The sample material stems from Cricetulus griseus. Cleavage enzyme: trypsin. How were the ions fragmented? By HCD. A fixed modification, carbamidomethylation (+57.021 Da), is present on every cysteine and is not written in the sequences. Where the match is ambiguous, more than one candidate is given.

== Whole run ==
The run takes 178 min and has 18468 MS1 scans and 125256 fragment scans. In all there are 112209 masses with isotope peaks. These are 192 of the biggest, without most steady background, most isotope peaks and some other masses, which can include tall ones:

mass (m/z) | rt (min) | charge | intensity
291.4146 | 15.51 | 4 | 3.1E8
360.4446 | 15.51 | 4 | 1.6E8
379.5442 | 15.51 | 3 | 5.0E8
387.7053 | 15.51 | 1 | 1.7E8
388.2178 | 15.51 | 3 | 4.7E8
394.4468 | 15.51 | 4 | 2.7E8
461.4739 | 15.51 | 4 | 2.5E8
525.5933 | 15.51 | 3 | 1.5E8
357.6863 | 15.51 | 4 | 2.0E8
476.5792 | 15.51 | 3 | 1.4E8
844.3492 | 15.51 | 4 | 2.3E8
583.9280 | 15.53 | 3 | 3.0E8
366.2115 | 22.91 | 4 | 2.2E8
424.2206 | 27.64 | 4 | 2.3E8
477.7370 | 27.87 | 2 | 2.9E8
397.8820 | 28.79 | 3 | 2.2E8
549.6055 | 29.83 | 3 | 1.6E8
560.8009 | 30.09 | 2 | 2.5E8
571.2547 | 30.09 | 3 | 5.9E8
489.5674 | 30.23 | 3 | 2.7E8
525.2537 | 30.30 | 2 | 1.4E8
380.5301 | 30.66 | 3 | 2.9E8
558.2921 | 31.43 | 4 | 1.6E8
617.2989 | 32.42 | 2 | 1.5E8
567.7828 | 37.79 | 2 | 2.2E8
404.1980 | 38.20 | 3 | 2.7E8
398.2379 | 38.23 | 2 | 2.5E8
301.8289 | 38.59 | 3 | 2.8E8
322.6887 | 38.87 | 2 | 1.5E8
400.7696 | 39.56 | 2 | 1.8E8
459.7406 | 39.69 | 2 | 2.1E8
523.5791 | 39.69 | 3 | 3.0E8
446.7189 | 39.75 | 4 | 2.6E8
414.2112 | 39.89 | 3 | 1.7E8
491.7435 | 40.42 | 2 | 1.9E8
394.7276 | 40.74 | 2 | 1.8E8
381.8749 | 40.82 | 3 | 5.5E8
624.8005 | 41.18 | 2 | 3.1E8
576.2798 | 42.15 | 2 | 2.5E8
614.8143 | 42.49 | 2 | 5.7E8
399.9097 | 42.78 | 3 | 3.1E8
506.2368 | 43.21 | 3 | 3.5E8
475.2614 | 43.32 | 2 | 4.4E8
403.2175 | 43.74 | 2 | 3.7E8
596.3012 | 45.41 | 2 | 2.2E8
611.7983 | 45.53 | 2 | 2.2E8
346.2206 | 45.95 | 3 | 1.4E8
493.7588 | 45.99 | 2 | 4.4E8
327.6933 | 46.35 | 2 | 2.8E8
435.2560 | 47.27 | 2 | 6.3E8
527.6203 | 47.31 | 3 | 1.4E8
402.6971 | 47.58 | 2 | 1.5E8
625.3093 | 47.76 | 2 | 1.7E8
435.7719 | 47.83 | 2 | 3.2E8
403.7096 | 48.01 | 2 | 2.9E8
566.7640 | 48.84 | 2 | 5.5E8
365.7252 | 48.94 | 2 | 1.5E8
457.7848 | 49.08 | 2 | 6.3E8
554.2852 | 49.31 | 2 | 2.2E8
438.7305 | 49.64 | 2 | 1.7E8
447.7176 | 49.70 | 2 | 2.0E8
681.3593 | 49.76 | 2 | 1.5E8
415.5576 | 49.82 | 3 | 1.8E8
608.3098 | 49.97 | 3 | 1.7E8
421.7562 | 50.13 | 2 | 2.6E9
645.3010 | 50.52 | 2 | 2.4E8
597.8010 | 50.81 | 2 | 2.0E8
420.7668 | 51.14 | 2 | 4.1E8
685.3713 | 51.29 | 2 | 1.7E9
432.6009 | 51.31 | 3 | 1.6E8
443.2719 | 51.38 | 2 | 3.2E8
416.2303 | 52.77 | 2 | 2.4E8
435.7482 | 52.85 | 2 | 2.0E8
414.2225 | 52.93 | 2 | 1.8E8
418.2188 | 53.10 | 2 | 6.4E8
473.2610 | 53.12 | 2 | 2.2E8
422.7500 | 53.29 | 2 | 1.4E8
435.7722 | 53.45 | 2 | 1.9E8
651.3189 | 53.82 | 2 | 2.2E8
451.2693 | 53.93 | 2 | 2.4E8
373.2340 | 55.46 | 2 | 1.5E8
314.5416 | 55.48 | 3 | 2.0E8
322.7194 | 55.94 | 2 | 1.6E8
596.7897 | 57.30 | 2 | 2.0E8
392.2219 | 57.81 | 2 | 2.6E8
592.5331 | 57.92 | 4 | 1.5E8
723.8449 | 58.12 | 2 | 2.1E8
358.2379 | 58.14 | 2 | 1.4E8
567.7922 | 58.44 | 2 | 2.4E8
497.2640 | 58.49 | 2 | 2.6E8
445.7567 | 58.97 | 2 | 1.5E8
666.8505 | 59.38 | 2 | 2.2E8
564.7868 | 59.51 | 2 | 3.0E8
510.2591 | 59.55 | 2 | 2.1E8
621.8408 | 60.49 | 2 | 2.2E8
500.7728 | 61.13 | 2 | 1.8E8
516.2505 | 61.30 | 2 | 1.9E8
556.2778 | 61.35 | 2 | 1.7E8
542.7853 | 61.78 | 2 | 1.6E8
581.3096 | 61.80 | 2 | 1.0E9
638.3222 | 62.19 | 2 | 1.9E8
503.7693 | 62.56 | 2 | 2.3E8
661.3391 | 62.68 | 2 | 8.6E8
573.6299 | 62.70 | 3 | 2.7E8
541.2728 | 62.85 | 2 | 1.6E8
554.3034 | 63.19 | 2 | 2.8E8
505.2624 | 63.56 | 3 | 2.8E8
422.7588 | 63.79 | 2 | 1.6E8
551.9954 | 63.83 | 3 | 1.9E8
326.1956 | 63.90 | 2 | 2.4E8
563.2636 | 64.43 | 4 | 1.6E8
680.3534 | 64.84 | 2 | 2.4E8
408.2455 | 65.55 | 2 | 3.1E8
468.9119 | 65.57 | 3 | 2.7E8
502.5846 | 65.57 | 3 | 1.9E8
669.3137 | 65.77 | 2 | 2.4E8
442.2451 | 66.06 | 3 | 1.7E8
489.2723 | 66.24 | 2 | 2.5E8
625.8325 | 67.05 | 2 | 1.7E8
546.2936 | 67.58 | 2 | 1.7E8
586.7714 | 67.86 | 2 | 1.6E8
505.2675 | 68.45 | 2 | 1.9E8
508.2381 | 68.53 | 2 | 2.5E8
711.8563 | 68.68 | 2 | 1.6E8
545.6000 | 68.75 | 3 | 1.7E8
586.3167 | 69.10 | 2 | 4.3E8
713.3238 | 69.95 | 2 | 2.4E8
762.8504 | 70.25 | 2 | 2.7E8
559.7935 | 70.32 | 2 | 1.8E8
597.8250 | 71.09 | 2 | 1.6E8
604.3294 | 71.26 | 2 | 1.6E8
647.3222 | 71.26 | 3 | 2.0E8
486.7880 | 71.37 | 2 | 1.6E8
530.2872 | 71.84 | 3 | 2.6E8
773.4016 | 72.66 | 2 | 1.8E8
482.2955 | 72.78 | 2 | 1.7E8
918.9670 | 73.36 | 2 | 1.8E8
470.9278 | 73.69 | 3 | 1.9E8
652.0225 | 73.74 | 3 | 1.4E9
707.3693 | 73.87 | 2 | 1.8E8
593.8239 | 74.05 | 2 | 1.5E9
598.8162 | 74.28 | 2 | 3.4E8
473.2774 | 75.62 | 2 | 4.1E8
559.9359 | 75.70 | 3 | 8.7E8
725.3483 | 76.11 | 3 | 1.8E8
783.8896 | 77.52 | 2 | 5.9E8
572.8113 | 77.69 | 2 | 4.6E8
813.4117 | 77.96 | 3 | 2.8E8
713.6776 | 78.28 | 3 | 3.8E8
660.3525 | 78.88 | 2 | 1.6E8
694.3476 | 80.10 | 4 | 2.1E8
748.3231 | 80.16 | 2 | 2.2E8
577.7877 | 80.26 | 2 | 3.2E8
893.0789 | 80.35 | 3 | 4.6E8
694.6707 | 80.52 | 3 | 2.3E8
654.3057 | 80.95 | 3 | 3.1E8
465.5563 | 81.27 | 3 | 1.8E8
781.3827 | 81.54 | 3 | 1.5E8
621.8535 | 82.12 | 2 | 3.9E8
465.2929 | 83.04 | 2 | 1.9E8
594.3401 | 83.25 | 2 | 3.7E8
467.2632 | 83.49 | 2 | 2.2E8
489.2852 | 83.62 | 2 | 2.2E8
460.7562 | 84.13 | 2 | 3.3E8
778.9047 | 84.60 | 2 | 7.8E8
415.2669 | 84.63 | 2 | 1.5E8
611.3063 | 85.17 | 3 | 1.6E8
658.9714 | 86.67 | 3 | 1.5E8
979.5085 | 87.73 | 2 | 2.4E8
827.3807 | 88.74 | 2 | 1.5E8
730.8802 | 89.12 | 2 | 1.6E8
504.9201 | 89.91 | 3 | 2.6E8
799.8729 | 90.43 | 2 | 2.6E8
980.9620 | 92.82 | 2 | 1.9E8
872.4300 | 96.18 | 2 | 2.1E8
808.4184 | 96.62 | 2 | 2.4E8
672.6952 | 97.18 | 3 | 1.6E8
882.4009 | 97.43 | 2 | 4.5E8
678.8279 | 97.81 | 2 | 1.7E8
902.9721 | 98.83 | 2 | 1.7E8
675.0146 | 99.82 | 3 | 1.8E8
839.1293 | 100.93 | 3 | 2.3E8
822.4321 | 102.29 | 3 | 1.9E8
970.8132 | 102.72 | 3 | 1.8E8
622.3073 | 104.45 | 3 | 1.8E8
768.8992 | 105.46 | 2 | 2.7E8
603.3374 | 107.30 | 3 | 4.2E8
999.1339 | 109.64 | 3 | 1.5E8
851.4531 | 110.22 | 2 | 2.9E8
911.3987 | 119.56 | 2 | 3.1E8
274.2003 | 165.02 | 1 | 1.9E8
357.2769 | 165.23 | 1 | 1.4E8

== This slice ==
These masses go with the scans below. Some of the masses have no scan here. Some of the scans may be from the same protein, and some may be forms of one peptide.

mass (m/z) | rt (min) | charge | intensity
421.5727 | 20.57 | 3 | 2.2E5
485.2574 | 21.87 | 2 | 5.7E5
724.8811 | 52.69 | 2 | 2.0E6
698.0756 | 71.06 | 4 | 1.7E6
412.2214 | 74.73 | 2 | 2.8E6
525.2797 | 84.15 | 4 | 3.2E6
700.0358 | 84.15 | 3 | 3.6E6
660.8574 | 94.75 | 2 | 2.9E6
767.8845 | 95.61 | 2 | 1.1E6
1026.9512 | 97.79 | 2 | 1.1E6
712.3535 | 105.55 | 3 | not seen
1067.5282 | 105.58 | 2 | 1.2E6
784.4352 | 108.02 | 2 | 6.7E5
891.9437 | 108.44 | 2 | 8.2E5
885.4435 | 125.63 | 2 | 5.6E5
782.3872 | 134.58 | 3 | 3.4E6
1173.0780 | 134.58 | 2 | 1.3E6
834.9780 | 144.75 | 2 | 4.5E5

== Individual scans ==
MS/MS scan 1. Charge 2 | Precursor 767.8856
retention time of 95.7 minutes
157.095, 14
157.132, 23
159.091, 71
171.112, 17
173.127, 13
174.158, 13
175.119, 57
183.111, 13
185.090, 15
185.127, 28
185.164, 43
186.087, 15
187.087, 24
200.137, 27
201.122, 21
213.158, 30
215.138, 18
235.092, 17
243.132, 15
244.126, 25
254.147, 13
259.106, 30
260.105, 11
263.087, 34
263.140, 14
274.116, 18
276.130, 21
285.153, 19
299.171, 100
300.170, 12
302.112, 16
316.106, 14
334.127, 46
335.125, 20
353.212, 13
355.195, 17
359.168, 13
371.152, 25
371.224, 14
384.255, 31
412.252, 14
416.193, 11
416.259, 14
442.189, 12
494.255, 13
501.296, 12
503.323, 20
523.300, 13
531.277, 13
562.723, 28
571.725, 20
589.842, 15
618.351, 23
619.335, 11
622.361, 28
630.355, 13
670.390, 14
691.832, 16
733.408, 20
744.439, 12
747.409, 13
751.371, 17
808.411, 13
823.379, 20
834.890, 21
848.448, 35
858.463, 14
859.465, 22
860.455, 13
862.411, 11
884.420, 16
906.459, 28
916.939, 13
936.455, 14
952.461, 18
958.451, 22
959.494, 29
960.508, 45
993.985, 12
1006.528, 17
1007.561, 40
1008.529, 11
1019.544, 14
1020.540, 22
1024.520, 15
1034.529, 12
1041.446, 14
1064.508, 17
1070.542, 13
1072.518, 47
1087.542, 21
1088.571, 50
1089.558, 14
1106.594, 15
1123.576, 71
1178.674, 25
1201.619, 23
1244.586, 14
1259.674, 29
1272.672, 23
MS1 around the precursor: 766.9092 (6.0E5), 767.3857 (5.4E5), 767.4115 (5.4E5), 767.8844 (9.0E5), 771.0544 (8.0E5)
Best hit: MMALQTDIVDLQ(deam)R
Certainty: 35%
Annotated peaks: 175.119: y1; 235.092: a2; 263.087: b2; 334.127: b3; 744.439: y6; 859.465: y7; 960.508: y8; 1070.542: y9-H2O; 1088.571: y9; 1201.619: y10; 1272.672: y11

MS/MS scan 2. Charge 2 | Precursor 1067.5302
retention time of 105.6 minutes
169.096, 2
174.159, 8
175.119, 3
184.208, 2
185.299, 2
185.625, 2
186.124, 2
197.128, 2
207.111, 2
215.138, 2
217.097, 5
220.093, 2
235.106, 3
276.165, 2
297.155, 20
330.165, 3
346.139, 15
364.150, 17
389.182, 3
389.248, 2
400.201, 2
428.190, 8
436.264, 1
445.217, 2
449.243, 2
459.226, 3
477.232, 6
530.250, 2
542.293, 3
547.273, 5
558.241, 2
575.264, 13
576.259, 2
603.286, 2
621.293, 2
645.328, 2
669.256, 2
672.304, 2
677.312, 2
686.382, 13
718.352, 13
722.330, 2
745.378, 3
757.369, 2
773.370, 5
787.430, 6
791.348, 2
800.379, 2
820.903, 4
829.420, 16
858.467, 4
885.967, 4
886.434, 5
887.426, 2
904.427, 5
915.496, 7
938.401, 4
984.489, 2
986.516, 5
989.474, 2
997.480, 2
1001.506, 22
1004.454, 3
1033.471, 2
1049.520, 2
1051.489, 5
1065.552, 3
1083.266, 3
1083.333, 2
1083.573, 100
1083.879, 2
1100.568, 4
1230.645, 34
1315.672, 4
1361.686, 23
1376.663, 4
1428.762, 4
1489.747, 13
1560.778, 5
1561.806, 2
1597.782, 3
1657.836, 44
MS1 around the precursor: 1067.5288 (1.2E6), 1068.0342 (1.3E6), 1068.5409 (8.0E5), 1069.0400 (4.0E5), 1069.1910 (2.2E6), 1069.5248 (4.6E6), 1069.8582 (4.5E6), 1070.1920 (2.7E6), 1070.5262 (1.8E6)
Best hit: FSELPAQMFPAGATPAEITR
Certainty: 99%
Annotated peaks: 169.096: int. PA; 175.119: y1; 197.128: int. IT-H2O; 207.111: a2; 215.138: int. IT; 217.097: b2-H2O; 235.106: b2; 276.165: y2; 297.155: int. PAQ; 330.165: int. SEL; 346.139: b3-H2O; 364.150: b3; 389.248: y3; 459.226: b4-H2O; 477.232: b4; 542.293: y11++; 575.264: int. PAQMF; 645.328: b6; 686.382: y6; 745.378: y14++; 787.430: y7; 820.903: y16-NH3++; 829.420: y16++; 858.467: y8; 885.967: y17++; 904.427: b8; 915.496: y9; 986.516: y10; 1033.471: b9-H2O; 1051.489: b9; 1083.573: y11; 1230.645: y12; 1361.686: y13; 1489.747: y14; 1560.778: y15; 1657.836: y16

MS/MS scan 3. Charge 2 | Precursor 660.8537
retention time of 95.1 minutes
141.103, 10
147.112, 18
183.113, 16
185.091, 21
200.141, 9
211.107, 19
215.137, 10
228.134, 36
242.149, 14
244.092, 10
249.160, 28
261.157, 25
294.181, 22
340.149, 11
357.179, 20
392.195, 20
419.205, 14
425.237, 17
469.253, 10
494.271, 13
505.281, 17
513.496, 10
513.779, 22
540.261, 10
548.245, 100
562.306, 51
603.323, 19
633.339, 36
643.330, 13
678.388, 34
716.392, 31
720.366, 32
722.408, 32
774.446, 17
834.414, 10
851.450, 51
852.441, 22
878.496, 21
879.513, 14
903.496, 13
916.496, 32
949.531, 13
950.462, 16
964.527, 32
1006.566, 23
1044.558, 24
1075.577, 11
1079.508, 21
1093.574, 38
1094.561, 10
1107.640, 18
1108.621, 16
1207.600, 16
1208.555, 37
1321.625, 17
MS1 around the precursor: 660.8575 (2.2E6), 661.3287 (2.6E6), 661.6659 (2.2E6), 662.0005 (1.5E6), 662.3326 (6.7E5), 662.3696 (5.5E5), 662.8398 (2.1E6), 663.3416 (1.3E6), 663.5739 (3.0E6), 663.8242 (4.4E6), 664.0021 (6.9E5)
Best hit: LNELESDLIFK
Certainty: 99%
Annotated peaks: 147.112: y1; 200.141: a2; 211.107: b2-NH3; 228.134: b2; 294.181: y2; 340.149: b3-NH3; 357.179: b3; 722.408: y6; 834.414: y7-NH3; 851.450: y7; 964.527: y8; 1075.577: y9-H2O; 1093.574: y9
Apparently also in the isolation window: FRSDTITEEELVGLMNK, charge 3, m/z 661.33; its peaks: 261.157: y2; 392.195: y3; 505.281: y4; 720.366: b6; 903.496: y8; 950.462: b8; 1321.625: b11

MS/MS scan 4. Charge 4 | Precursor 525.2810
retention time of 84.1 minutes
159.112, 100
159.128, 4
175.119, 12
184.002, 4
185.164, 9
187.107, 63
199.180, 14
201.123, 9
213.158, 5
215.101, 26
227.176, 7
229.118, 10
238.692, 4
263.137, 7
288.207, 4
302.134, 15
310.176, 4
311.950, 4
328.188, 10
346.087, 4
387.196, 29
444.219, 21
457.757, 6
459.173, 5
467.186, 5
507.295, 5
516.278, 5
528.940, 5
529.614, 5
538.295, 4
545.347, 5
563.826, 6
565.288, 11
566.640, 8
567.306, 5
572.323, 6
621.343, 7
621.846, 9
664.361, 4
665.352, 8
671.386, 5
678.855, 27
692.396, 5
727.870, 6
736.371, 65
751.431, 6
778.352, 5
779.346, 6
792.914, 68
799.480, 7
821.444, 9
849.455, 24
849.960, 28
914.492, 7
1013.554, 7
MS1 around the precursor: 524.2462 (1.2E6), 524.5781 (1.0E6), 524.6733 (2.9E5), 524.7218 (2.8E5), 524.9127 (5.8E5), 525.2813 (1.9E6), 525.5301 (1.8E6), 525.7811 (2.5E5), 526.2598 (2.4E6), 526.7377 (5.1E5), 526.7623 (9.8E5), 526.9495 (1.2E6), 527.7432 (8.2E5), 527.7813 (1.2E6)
Best hit: SVDVILDDDLVDKVKPGDR
Certainty: 98%
Annotated peaks: 159.112: a2; 175.119: y1; 185.164: int. VI-CO; 187.107: b2; 199.180: int. IL-CO; 201.123: int. LD-CO; 213.158: int. VI; 215.101: int. VD; 227.176: int. IL; 229.118: int. LD; 302.134: b3; 328.188: int. DVI; 346.087: int. DDD; 444.219: y4; 457.757: y8++; 459.173: int. LDDD; 507.295: y9++; 528.940: y14+++; 563.826: y10++; 566.640: y15+++; 572.323: y5; 621.343: y11++; 621.846: y11++ 13C; 671.386: y6; 678.855: y12++; 727.870: y13-NH3++; 736.371: y13++; 792.914: y14++; 799.480: y7; 849.455: y15++; 849.960: y15++ 13C; 914.492: y8; 1013.554: y9

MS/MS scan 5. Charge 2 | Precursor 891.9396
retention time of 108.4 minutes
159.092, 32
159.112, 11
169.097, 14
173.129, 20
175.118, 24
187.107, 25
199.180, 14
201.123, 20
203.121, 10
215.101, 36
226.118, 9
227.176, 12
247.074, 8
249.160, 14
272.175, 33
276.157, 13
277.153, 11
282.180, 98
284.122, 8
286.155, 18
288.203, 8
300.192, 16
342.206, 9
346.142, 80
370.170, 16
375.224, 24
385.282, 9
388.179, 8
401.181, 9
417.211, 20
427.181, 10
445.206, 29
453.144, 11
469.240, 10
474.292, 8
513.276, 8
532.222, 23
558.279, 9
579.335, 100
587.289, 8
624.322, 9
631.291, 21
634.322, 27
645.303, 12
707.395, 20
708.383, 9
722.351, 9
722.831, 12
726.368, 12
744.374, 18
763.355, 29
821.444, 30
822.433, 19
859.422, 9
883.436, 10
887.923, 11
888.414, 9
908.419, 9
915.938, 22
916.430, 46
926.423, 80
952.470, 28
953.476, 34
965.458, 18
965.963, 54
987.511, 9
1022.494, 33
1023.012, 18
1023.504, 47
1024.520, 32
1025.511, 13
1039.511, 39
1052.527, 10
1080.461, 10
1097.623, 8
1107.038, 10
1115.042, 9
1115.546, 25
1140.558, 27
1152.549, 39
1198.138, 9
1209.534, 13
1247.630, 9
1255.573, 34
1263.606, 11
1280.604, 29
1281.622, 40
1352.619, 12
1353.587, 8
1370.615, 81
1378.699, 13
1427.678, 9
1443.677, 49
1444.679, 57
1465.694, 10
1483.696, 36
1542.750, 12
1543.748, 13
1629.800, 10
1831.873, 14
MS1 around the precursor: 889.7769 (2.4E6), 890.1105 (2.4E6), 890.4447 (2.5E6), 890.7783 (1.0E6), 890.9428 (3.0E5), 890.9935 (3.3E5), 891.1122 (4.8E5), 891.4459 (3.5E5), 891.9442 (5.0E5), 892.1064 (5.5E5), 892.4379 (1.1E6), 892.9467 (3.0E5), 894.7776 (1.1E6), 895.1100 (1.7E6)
Best hit: VSLLDDTIYECVVEK
Certainty: 99%
Annotated peaks: 159.112: a2; 169.097: b2-H2O; 187.107: b2; 276.157: y2; 282.180: b3-H2O; 300.192: b3; 375.224: y3; 453.144: int. YEC; 474.292: y4; 634.322: y5; 726.368: b7-H2O; 744.374: b7; 763.355: y6; 883.436: parent-NH3++; 908.419: y7-H2O; 926.423: y7; 1022.494: y8-NH3; 1039.511: y8; 1140.558: y9; 1255.573: y10; 1352.619: y11-H2O; 1353.587: y11-NH3; 1370.615: y11; 1465.694: y12-H2O; 1483.696: y12

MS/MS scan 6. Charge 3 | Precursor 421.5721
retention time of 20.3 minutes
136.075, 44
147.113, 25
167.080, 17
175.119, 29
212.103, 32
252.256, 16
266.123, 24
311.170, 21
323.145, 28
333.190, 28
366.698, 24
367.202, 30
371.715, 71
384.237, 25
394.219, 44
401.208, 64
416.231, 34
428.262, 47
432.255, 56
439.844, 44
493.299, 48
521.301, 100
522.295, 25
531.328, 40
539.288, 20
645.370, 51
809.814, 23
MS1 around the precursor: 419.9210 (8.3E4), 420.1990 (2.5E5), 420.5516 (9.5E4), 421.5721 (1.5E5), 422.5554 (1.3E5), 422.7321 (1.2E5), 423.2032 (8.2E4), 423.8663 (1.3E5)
Best hit: RLNHPNVVASR
Certainty: 99%
Annotated peaks: 175.119: y1; 212.103: int. PN; 311.170: int. PNV; 333.190: y3; 366.698: b6++; 371.715: y7++; 384.237: b3; 416.231: b7++; 432.255: y4; 493.299: a4; 521.301: b4; 531.328: y5; 645.370: y6

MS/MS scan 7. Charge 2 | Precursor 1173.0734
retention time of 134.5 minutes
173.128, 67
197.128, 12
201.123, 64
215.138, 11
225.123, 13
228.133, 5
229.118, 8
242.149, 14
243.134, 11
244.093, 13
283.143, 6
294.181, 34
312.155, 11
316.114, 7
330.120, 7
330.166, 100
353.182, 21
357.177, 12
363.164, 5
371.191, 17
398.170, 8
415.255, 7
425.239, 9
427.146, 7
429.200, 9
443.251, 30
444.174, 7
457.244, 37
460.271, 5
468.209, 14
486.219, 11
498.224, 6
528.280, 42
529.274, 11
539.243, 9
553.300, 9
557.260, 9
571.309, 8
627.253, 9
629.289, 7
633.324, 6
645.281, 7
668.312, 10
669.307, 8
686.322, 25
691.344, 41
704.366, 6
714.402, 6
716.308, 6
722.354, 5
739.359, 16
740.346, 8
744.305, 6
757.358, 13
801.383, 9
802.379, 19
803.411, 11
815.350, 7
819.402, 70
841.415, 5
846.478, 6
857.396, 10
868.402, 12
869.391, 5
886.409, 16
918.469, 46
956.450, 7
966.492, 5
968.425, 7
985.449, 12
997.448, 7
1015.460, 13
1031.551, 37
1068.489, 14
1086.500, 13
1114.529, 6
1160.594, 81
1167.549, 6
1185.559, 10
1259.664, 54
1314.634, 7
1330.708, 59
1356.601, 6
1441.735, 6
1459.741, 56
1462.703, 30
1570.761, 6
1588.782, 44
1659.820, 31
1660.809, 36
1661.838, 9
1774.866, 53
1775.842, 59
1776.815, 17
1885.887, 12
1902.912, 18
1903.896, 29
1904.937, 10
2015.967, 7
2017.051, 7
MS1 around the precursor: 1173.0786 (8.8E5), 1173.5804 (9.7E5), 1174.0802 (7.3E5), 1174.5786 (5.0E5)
Best hit: TVELQDAEEAVELVQYAYFK
Certainty: 99%
Annotated peaks: 173.128: a2; 201.123: b2; 215.138: int. EL-CO; 225.123: int. EL-H2O; 228.133: int. VQ; 229.118: int. VE; 242.149: int. LQ; 243.134: int. EL; 244.093: int. QD; 294.181: y2; 312.155: b3-H2O; 316.114: int. DAE; 330.166: b3; 353.182: int. ELQ-H2O; 357.177: int. LQD; 363.164: int. QYA; 371.191: int. ELQ; 398.170: int. YAY; 415.255: a4; 425.239: b4-H2O; 429.200: int. EEAV; 443.251: b4; 444.174: int. QDAE; 457.244: y3; 486.219: int. ELQD; 528.280: y4; 553.300: b5-H2O; 571.309: b5; 668.312: b6-H2O; 669.307: b6-NH3; 691.344: y5; 739.359: b7-H2O; 740.346: b7-NH3; 757.358: b7; 802.379: y6-NH3; 819.402: y6; 868.402: b8-H2O; 869.391: b8-NH3; 886.409: b8; 918.469: y7; 997.448: b9-H2O; 1015.460: b9; 1031.551: y8; 1068.489: b10-H2O; 1086.500: b10; 1160.594: y9; 1167.549: b11-H2O; 1185.559: b11; 1259.664: y10; 1330.708: y11; 1441.735: y12-H2O; 1459.741: y12; 1570.761: y13-H2O; 1588.782: y13; 1659.820: y14; 1774.866: y15; 1885.887: y16-NH3; 1902.912: y16; 2015.967: y17

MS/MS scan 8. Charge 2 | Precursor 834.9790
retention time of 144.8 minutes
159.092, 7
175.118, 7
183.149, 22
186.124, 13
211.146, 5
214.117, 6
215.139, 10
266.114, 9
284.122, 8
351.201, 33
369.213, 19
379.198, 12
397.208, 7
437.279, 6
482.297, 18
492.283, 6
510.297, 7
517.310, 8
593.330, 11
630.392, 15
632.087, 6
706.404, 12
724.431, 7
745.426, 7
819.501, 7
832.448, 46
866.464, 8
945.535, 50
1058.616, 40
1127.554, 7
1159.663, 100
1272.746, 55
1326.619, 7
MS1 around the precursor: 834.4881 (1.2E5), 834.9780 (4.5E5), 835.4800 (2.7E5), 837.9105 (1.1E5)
Best hit: EGPILTLLSDIASALR
Certainty: 99%
Annotated peaks: 175.118: y1; 215.139: int. LT; 266.114: b3-H2O; 284.122: b3; 369.213: a4; 379.198: b4-H2O; 397.208: b4; 482.297: a5; 492.283: b5-H2O; 510.297: b5; 517.310: y5; 593.330: b6-H2O; 630.392: y6; 706.404: b7-H2O; 724.431: b7; 745.426: y7; 819.501: b8-H2O; 832.448: y8; 945.535: y9; 1058.616: y10; 1159.663: y11; 1272.746: y12

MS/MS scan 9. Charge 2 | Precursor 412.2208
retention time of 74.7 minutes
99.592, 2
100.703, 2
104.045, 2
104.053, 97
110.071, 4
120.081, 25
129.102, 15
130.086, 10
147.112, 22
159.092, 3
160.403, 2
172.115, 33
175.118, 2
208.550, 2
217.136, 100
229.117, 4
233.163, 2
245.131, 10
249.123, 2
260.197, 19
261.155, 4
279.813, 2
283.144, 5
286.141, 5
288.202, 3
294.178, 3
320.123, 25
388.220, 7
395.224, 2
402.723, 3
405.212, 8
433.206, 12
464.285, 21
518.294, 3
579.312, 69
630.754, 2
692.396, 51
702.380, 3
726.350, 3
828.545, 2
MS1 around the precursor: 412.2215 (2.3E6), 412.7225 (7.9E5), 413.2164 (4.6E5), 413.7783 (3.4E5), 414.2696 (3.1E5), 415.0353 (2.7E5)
Best hit: MLTM(ox)ALK
Certainty: 85%
Annotated peaks: 104.053: imm. M; 129.102: y1-H2O; 130.086: y1-NH3; 147.112: y1; 217.136: a2; 245.131: b2; 260.197: y2; 433.206: int. LTM(ox)A; 579.312: y5; 692.396: y6

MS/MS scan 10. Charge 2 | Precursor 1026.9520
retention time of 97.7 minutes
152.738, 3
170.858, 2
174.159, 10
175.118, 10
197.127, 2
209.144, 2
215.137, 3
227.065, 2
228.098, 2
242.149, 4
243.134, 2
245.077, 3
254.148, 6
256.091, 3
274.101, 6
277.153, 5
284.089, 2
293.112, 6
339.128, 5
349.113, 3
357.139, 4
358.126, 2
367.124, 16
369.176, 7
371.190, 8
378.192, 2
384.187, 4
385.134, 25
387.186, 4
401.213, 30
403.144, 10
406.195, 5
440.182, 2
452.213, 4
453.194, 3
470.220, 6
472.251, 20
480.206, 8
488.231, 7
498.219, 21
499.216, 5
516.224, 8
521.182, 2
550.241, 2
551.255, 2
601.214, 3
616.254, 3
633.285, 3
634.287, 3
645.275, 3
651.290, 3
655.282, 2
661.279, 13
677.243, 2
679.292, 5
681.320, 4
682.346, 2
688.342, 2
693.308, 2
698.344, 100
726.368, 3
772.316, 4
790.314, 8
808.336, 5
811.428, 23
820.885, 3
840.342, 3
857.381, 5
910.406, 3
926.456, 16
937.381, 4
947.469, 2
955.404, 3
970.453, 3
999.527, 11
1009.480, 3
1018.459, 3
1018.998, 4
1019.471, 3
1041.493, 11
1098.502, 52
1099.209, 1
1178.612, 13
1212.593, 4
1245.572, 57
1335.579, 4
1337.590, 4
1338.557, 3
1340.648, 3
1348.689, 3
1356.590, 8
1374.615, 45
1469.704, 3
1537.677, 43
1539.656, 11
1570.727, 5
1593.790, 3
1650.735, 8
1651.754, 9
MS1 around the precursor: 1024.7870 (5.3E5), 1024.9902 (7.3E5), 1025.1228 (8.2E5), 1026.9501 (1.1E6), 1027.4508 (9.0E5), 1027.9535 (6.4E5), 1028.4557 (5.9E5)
Best hit: EDGTLYEFGDDIPEAPER
Certainty: 99%
Annotated peaks: 175.118: y1; 197.127: int. TL-H2O; 215.137: int. TL; 227.065: b2-H2O; 245.077: b2; 274.101: a3; 277.153: int. LY; 284.089: b3-H2O; 293.112: int. YE; 384.187: y3-NH3; 385.134: b4-H2O; 387.186: int. DGTL; 401.213: y3; 403.144: b4; 406.195: int. LYE; 440.182: int. YEF; 472.251: y4; 488.231: a5; 498.219: b5-H2O; 516.224: b5; 661.279: b6-H2O; 679.292: b6; 681.320: y6-NH3; 698.344: y6; 808.336: b7; 811.428: y7; 926.456: y8; 937.381: b8-H2O; 955.404: b8; 1041.493: y9; 1098.502: y10; 1245.572: y11; 1356.590: y12-H2O; 1374.615: y12; 1537.677: y13

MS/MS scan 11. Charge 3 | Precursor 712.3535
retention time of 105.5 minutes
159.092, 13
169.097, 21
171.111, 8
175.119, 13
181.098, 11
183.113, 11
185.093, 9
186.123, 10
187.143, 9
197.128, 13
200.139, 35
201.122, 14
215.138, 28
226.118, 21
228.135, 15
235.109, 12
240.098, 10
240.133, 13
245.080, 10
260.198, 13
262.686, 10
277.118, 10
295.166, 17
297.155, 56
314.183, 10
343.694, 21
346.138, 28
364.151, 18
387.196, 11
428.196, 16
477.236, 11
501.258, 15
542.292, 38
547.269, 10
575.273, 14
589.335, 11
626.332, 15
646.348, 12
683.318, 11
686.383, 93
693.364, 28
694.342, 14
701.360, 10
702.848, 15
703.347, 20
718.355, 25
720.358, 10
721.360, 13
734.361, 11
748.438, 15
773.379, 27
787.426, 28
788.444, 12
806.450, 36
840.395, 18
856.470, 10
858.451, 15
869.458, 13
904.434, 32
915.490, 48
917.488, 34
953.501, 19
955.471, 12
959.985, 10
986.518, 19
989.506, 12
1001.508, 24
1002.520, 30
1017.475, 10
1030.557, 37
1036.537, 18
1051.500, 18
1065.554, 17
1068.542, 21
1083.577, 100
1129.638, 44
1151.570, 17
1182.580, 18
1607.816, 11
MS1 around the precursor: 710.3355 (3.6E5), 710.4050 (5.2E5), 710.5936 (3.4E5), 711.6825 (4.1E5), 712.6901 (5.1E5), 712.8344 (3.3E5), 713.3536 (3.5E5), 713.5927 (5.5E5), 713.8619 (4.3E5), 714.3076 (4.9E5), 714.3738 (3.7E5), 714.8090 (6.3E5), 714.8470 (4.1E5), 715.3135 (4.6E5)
Best hit: FSELPAQMFPAGATPAEITR as its M+1 isotope
Certainty: 99%
Annotated peaks: 175.119: y1; 186.123: y3-H2O++; 226.118: int. PAG; 235.109: b2; 295.166: y5++; 297.155: int. PAQ; 343.694: y6++; 346.138: b3-H2O; 364.151: b3; 428.196: int. PAQM; 477.236: b4; 501.258: y4-NH3; 542.292: y11++; 589.335: y5; 686.383: y6; 773.379: b7; 787.426: y7; 858.451: y8; 904.434: b8; 915.490: y9; 986.518: y10; 1051.500: b9; 1065.554: y11-H2O; 1083.577: y11

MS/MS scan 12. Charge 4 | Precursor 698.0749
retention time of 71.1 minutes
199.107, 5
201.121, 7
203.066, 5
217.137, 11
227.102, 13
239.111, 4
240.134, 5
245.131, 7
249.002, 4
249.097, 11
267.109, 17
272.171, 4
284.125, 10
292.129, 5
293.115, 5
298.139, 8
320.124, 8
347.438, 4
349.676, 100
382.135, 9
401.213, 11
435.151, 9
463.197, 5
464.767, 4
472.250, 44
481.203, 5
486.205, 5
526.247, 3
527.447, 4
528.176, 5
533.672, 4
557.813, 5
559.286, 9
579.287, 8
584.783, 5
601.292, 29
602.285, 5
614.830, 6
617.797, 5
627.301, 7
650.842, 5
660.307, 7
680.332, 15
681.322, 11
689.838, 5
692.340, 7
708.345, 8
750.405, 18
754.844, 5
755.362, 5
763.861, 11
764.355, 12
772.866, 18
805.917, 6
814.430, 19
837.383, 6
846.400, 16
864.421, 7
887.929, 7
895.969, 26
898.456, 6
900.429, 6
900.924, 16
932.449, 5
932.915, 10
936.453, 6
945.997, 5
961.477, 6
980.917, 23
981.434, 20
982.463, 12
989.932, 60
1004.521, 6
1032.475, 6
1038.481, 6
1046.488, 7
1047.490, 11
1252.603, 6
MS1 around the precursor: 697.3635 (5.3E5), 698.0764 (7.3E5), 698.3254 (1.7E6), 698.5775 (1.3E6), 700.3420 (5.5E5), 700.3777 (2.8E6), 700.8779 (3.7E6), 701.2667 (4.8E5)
Relative to scan 10, this peptide measures about 736.38 Da heavier. Recurring here: that scan's y3 and y4. Moved by the same mass: that scan's b5 to 1252.603 (b11 here).
Best hit: EHDVKKEDGTLYEFGDDIPEAPER
Certainty: 99%
Annotated peaks: 199.107: int. PE-CO; 227.102: int. PE; 239.111: a2; 249.097: b2-H2O; 267.109: b2; 293.115: int. YE; 298.139: int. PEA; 320.124: int. FGD; 349.676: y6++; 382.135: b3; 401.213: y3; 435.151: int. FGDD; 463.197: b4-H2O; 472.250: y4; 481.203: b4; 601.292: y5; 617.797: b11-H2O++; 680.332: y6-H2O; 681.322: y6-NH3; 708.345: b12++; 763.861: b13-H2O++; 764.355: b13-NH3++; 772.866: b13++; 837.383: b14-H2O++; 846.400: b14++; 980.917: b17-H2O++; 981.434: b17-NH3++; 989.932: b17++; 1038.481: b9; 1046.488: b18++; 1252.603: b11

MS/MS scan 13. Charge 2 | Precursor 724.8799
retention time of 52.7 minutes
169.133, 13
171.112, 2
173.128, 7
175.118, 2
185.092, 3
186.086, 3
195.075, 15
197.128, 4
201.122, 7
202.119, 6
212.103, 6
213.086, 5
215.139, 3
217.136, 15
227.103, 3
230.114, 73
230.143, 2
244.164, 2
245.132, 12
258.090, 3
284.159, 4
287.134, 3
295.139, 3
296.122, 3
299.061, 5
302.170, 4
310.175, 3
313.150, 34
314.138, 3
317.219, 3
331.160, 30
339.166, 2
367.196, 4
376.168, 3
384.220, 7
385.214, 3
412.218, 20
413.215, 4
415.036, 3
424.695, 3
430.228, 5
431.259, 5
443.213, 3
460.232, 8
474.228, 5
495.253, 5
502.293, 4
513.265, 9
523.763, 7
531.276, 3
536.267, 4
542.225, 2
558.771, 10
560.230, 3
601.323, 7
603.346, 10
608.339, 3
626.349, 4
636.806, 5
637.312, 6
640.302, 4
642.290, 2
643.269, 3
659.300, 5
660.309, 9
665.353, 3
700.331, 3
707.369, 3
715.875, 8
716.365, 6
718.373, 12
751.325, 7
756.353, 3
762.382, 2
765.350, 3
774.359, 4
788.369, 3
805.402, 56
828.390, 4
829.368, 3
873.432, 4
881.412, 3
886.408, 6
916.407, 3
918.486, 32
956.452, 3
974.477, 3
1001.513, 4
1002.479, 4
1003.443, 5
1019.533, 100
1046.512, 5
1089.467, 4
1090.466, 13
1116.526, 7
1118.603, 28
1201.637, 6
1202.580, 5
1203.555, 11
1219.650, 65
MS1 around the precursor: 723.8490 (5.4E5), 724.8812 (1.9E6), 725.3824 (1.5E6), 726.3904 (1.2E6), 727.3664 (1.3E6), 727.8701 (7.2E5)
Best hit: TQTVTISDTANAVK
Certainty: 99%
Annotated peaks: 171.112: int. AV; 173.128: int. TV-CO; 186.086: int. AN; 197.128: int. TI-H2O; 201.122: int. TV; 202.119: a2; 212.103: b2-H2O; 213.086: b2-NH3; 215.139: int. TI; 230.114: b2; 284.159: int. TVT-H2O; 287.134: int. TAN; 302.170: int. TVT; 313.150: b3-H2O; 314.138: b3-NH3; 317.219: y3; 331.160: b3; 412.218: b4-H2O; 430.228: b4; 431.259: y4; 502.293: y5; 513.265: b5-H2O; 531.276: b5; 601.323: y12-H2O++; 603.346: y6; 626.349: b6-H2O; 665.353: y13-H2O++; 715.875: parent-H2O++; 716.365: parent-NH3++; 718.373: y7; 788.369: y8-NH3; 805.402: y8; 918.486: y9; 1019.533: y10; 1118.603: y11; 1201.637: y12-H2O; 1219.650: y12

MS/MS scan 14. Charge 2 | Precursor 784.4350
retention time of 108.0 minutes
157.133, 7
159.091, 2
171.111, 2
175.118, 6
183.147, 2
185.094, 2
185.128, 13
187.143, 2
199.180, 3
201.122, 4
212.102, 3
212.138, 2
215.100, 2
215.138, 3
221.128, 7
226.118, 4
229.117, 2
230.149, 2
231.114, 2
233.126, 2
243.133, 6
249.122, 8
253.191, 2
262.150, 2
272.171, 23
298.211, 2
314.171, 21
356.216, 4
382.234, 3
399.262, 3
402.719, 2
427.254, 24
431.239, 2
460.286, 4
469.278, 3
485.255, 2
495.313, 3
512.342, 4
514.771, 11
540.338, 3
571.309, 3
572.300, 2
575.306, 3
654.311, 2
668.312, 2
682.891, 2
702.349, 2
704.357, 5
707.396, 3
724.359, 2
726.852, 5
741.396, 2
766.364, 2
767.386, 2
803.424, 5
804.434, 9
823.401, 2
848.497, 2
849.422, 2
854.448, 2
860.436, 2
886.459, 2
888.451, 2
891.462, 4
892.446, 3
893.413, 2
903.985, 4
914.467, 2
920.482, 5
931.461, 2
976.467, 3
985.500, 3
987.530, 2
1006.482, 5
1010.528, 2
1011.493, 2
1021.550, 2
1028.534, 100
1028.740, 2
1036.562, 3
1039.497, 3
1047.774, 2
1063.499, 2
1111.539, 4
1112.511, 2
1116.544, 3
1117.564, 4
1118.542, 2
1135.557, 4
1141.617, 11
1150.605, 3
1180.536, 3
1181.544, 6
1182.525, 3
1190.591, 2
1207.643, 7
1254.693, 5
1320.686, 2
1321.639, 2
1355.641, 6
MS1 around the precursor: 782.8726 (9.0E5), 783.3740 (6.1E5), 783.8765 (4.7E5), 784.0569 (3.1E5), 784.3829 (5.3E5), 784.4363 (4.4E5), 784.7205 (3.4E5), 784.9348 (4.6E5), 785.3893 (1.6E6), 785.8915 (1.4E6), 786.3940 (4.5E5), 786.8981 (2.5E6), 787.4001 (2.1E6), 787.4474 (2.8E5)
Best hit: ALELLPQVEDVVSR
Certainty: 99%
Annotated peaks: 157.133: a2; 175.118: y1; 185.128: b2; 201.122: int. VE-CO; 215.100: int. DV; 215.138: int. LE-CO; 226.118: int. PQ; 229.117: int. VE; 243.133: int. LE; 262.150: y2; 314.171: b3; 356.216: int. LEL; 399.262: a4; 427.254: b4; 460.286: y4; 512.342: a5; 514.771: y9++; 540.338: b5; 571.309: y10++; 575.306: y5; 704.357: y6; 803.424: y7; 1010.528: y9-H2O; 1028.534: y9; 1141.617: y10; 1207.643: b11; 1254.693: y11

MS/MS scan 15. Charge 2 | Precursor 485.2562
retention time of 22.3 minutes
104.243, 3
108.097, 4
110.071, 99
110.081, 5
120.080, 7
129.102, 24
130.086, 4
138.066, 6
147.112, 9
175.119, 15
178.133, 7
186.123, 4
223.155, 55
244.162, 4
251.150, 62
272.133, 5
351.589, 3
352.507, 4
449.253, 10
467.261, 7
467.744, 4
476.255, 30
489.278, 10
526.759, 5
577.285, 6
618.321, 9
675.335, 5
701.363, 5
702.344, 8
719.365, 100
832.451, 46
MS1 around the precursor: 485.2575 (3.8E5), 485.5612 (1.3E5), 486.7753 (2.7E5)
Best hit: HLTESINR
Certainty: 99%
Annotated peaks: 110.071: imm. H; 175.119: y1; 223.155: a2; 251.150: b2; 272.133: y2-NH3; 476.255: parent-H2O++; 489.278: y4; 618.321: y5; 701.363: y6-H2O; 702.344: y6-NH3; 719.365: y6; 832.451: y7

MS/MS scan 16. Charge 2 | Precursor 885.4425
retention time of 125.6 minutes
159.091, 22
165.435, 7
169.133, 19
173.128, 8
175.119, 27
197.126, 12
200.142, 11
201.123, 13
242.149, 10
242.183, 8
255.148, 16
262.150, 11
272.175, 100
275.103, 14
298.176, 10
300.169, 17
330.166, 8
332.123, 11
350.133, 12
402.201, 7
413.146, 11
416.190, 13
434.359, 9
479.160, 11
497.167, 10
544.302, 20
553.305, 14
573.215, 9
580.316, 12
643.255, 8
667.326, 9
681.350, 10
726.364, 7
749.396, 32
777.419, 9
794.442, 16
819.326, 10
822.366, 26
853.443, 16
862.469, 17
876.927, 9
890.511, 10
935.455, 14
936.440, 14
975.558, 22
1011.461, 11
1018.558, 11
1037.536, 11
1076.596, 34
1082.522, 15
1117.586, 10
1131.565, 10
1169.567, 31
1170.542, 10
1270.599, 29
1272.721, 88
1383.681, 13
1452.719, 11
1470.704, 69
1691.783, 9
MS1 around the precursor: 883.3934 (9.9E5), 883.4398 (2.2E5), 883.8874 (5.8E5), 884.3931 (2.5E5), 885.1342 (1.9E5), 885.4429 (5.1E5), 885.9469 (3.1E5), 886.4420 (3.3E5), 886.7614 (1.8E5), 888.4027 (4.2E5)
Best hit: WISLTSFINEATMEK
Certainty: 99%
Annotated peaks: 159.091: imm. W; 272.175: a2; 300.169: b2; 822.366: y7; 876.927: parent-NH3++; 935.455: y8; 1082.522: y9; 1169.567: y10; 1270.599: y11; 1383.681: y12; 1452.719: y13-H2O; 1470.704: y13

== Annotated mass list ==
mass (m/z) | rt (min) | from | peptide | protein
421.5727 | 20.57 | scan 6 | RLNHPNVVASR | Ikbkb
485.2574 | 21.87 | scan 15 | HLTESINR | Mcm3
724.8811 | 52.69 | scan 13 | TQTVTISDTANAVK | Protein 4.1 (A0A8C2MTZ7)
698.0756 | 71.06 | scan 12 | EHDVKKEDGTLYEFGDDIPEAPER | Nars1
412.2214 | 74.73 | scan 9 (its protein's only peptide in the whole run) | MLTM(ox)ALK | NACHT, LRR and PYD domains-containing protein 4C (G3IGU2) (rests on one peptide)
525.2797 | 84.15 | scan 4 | SVDVILDDDLVDKVKPGDR | Mcm3
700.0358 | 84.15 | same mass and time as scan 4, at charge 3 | SVDVILDDDLVDKVKPGDR | Mcm3
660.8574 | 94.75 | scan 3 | LNELESDLIFK | Pyridoxal-dependent decarboxylase domain-containing protein 1 (A0A061IPF9)
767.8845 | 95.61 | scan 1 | MMALQTDIVDLQ(deam)R (only a guess) | Ikbkb, if the peptide is right
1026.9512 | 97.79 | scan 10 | EDGTLYEFGDDIPEAPER | Nars1
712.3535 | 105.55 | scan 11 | FSELPAQMFPAGATPAEITR as its M+1 isotope | Aar2
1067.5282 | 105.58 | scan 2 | FSELPAQMFPAGATPAEITR | Aar2
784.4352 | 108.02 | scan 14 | ALELLPQVEDVVSR | Ikbkb
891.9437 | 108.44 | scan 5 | VSLLDDTIYECVVEK | Protein 4.1 (A0A8C2MTZ7)
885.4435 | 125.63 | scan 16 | WISLTSFINEATMEK | Aar2
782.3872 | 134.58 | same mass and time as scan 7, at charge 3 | TVELQDAEEAVELVQYAYFK | Mcm3
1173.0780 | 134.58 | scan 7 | TVELQDAEEAVELVQYAYFK | Mcm3
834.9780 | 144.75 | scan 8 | EGPILTLLSDIASALR | Ikbkb

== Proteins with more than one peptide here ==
- Scans 2, 11 and 16: 2 peptides of Protein AAR2 homolog (Aar2, G3GXV6). These scans cover residues 133-147 and 208-227 of its 384 residues.
- Scans 4, 7 and 15: 3 peptides of DNA replication licensing factor MCM3 (Mcm3, A0A8C2LRD7). These scans cover residues 216-234, 636-655 and 766-773 of its 807 residues.
- Scans 5 and 13: 2 peptides of Protein 4.1 (A0A8C2MTZ7). These scans cover residues 214-228 and 727-740 of its 857 residues.
- Scans 6, 8 and 14: 3 peptides of Inhibitor of nuclear factor kappa-B kinase subunit beta (Ikbkb, A0A8C2MFN1). These scans cover residues 67-77, 119-134 and 622-635 of its 757 residues. Scan 1 may belong here too.
- Scans 10 and 12: 2 peptides of Asparagine--tRNA ligase, cytoplasmic (Nars1, A0A8C2NAQ1). These scans cover residues 413-436 of its 559 residues.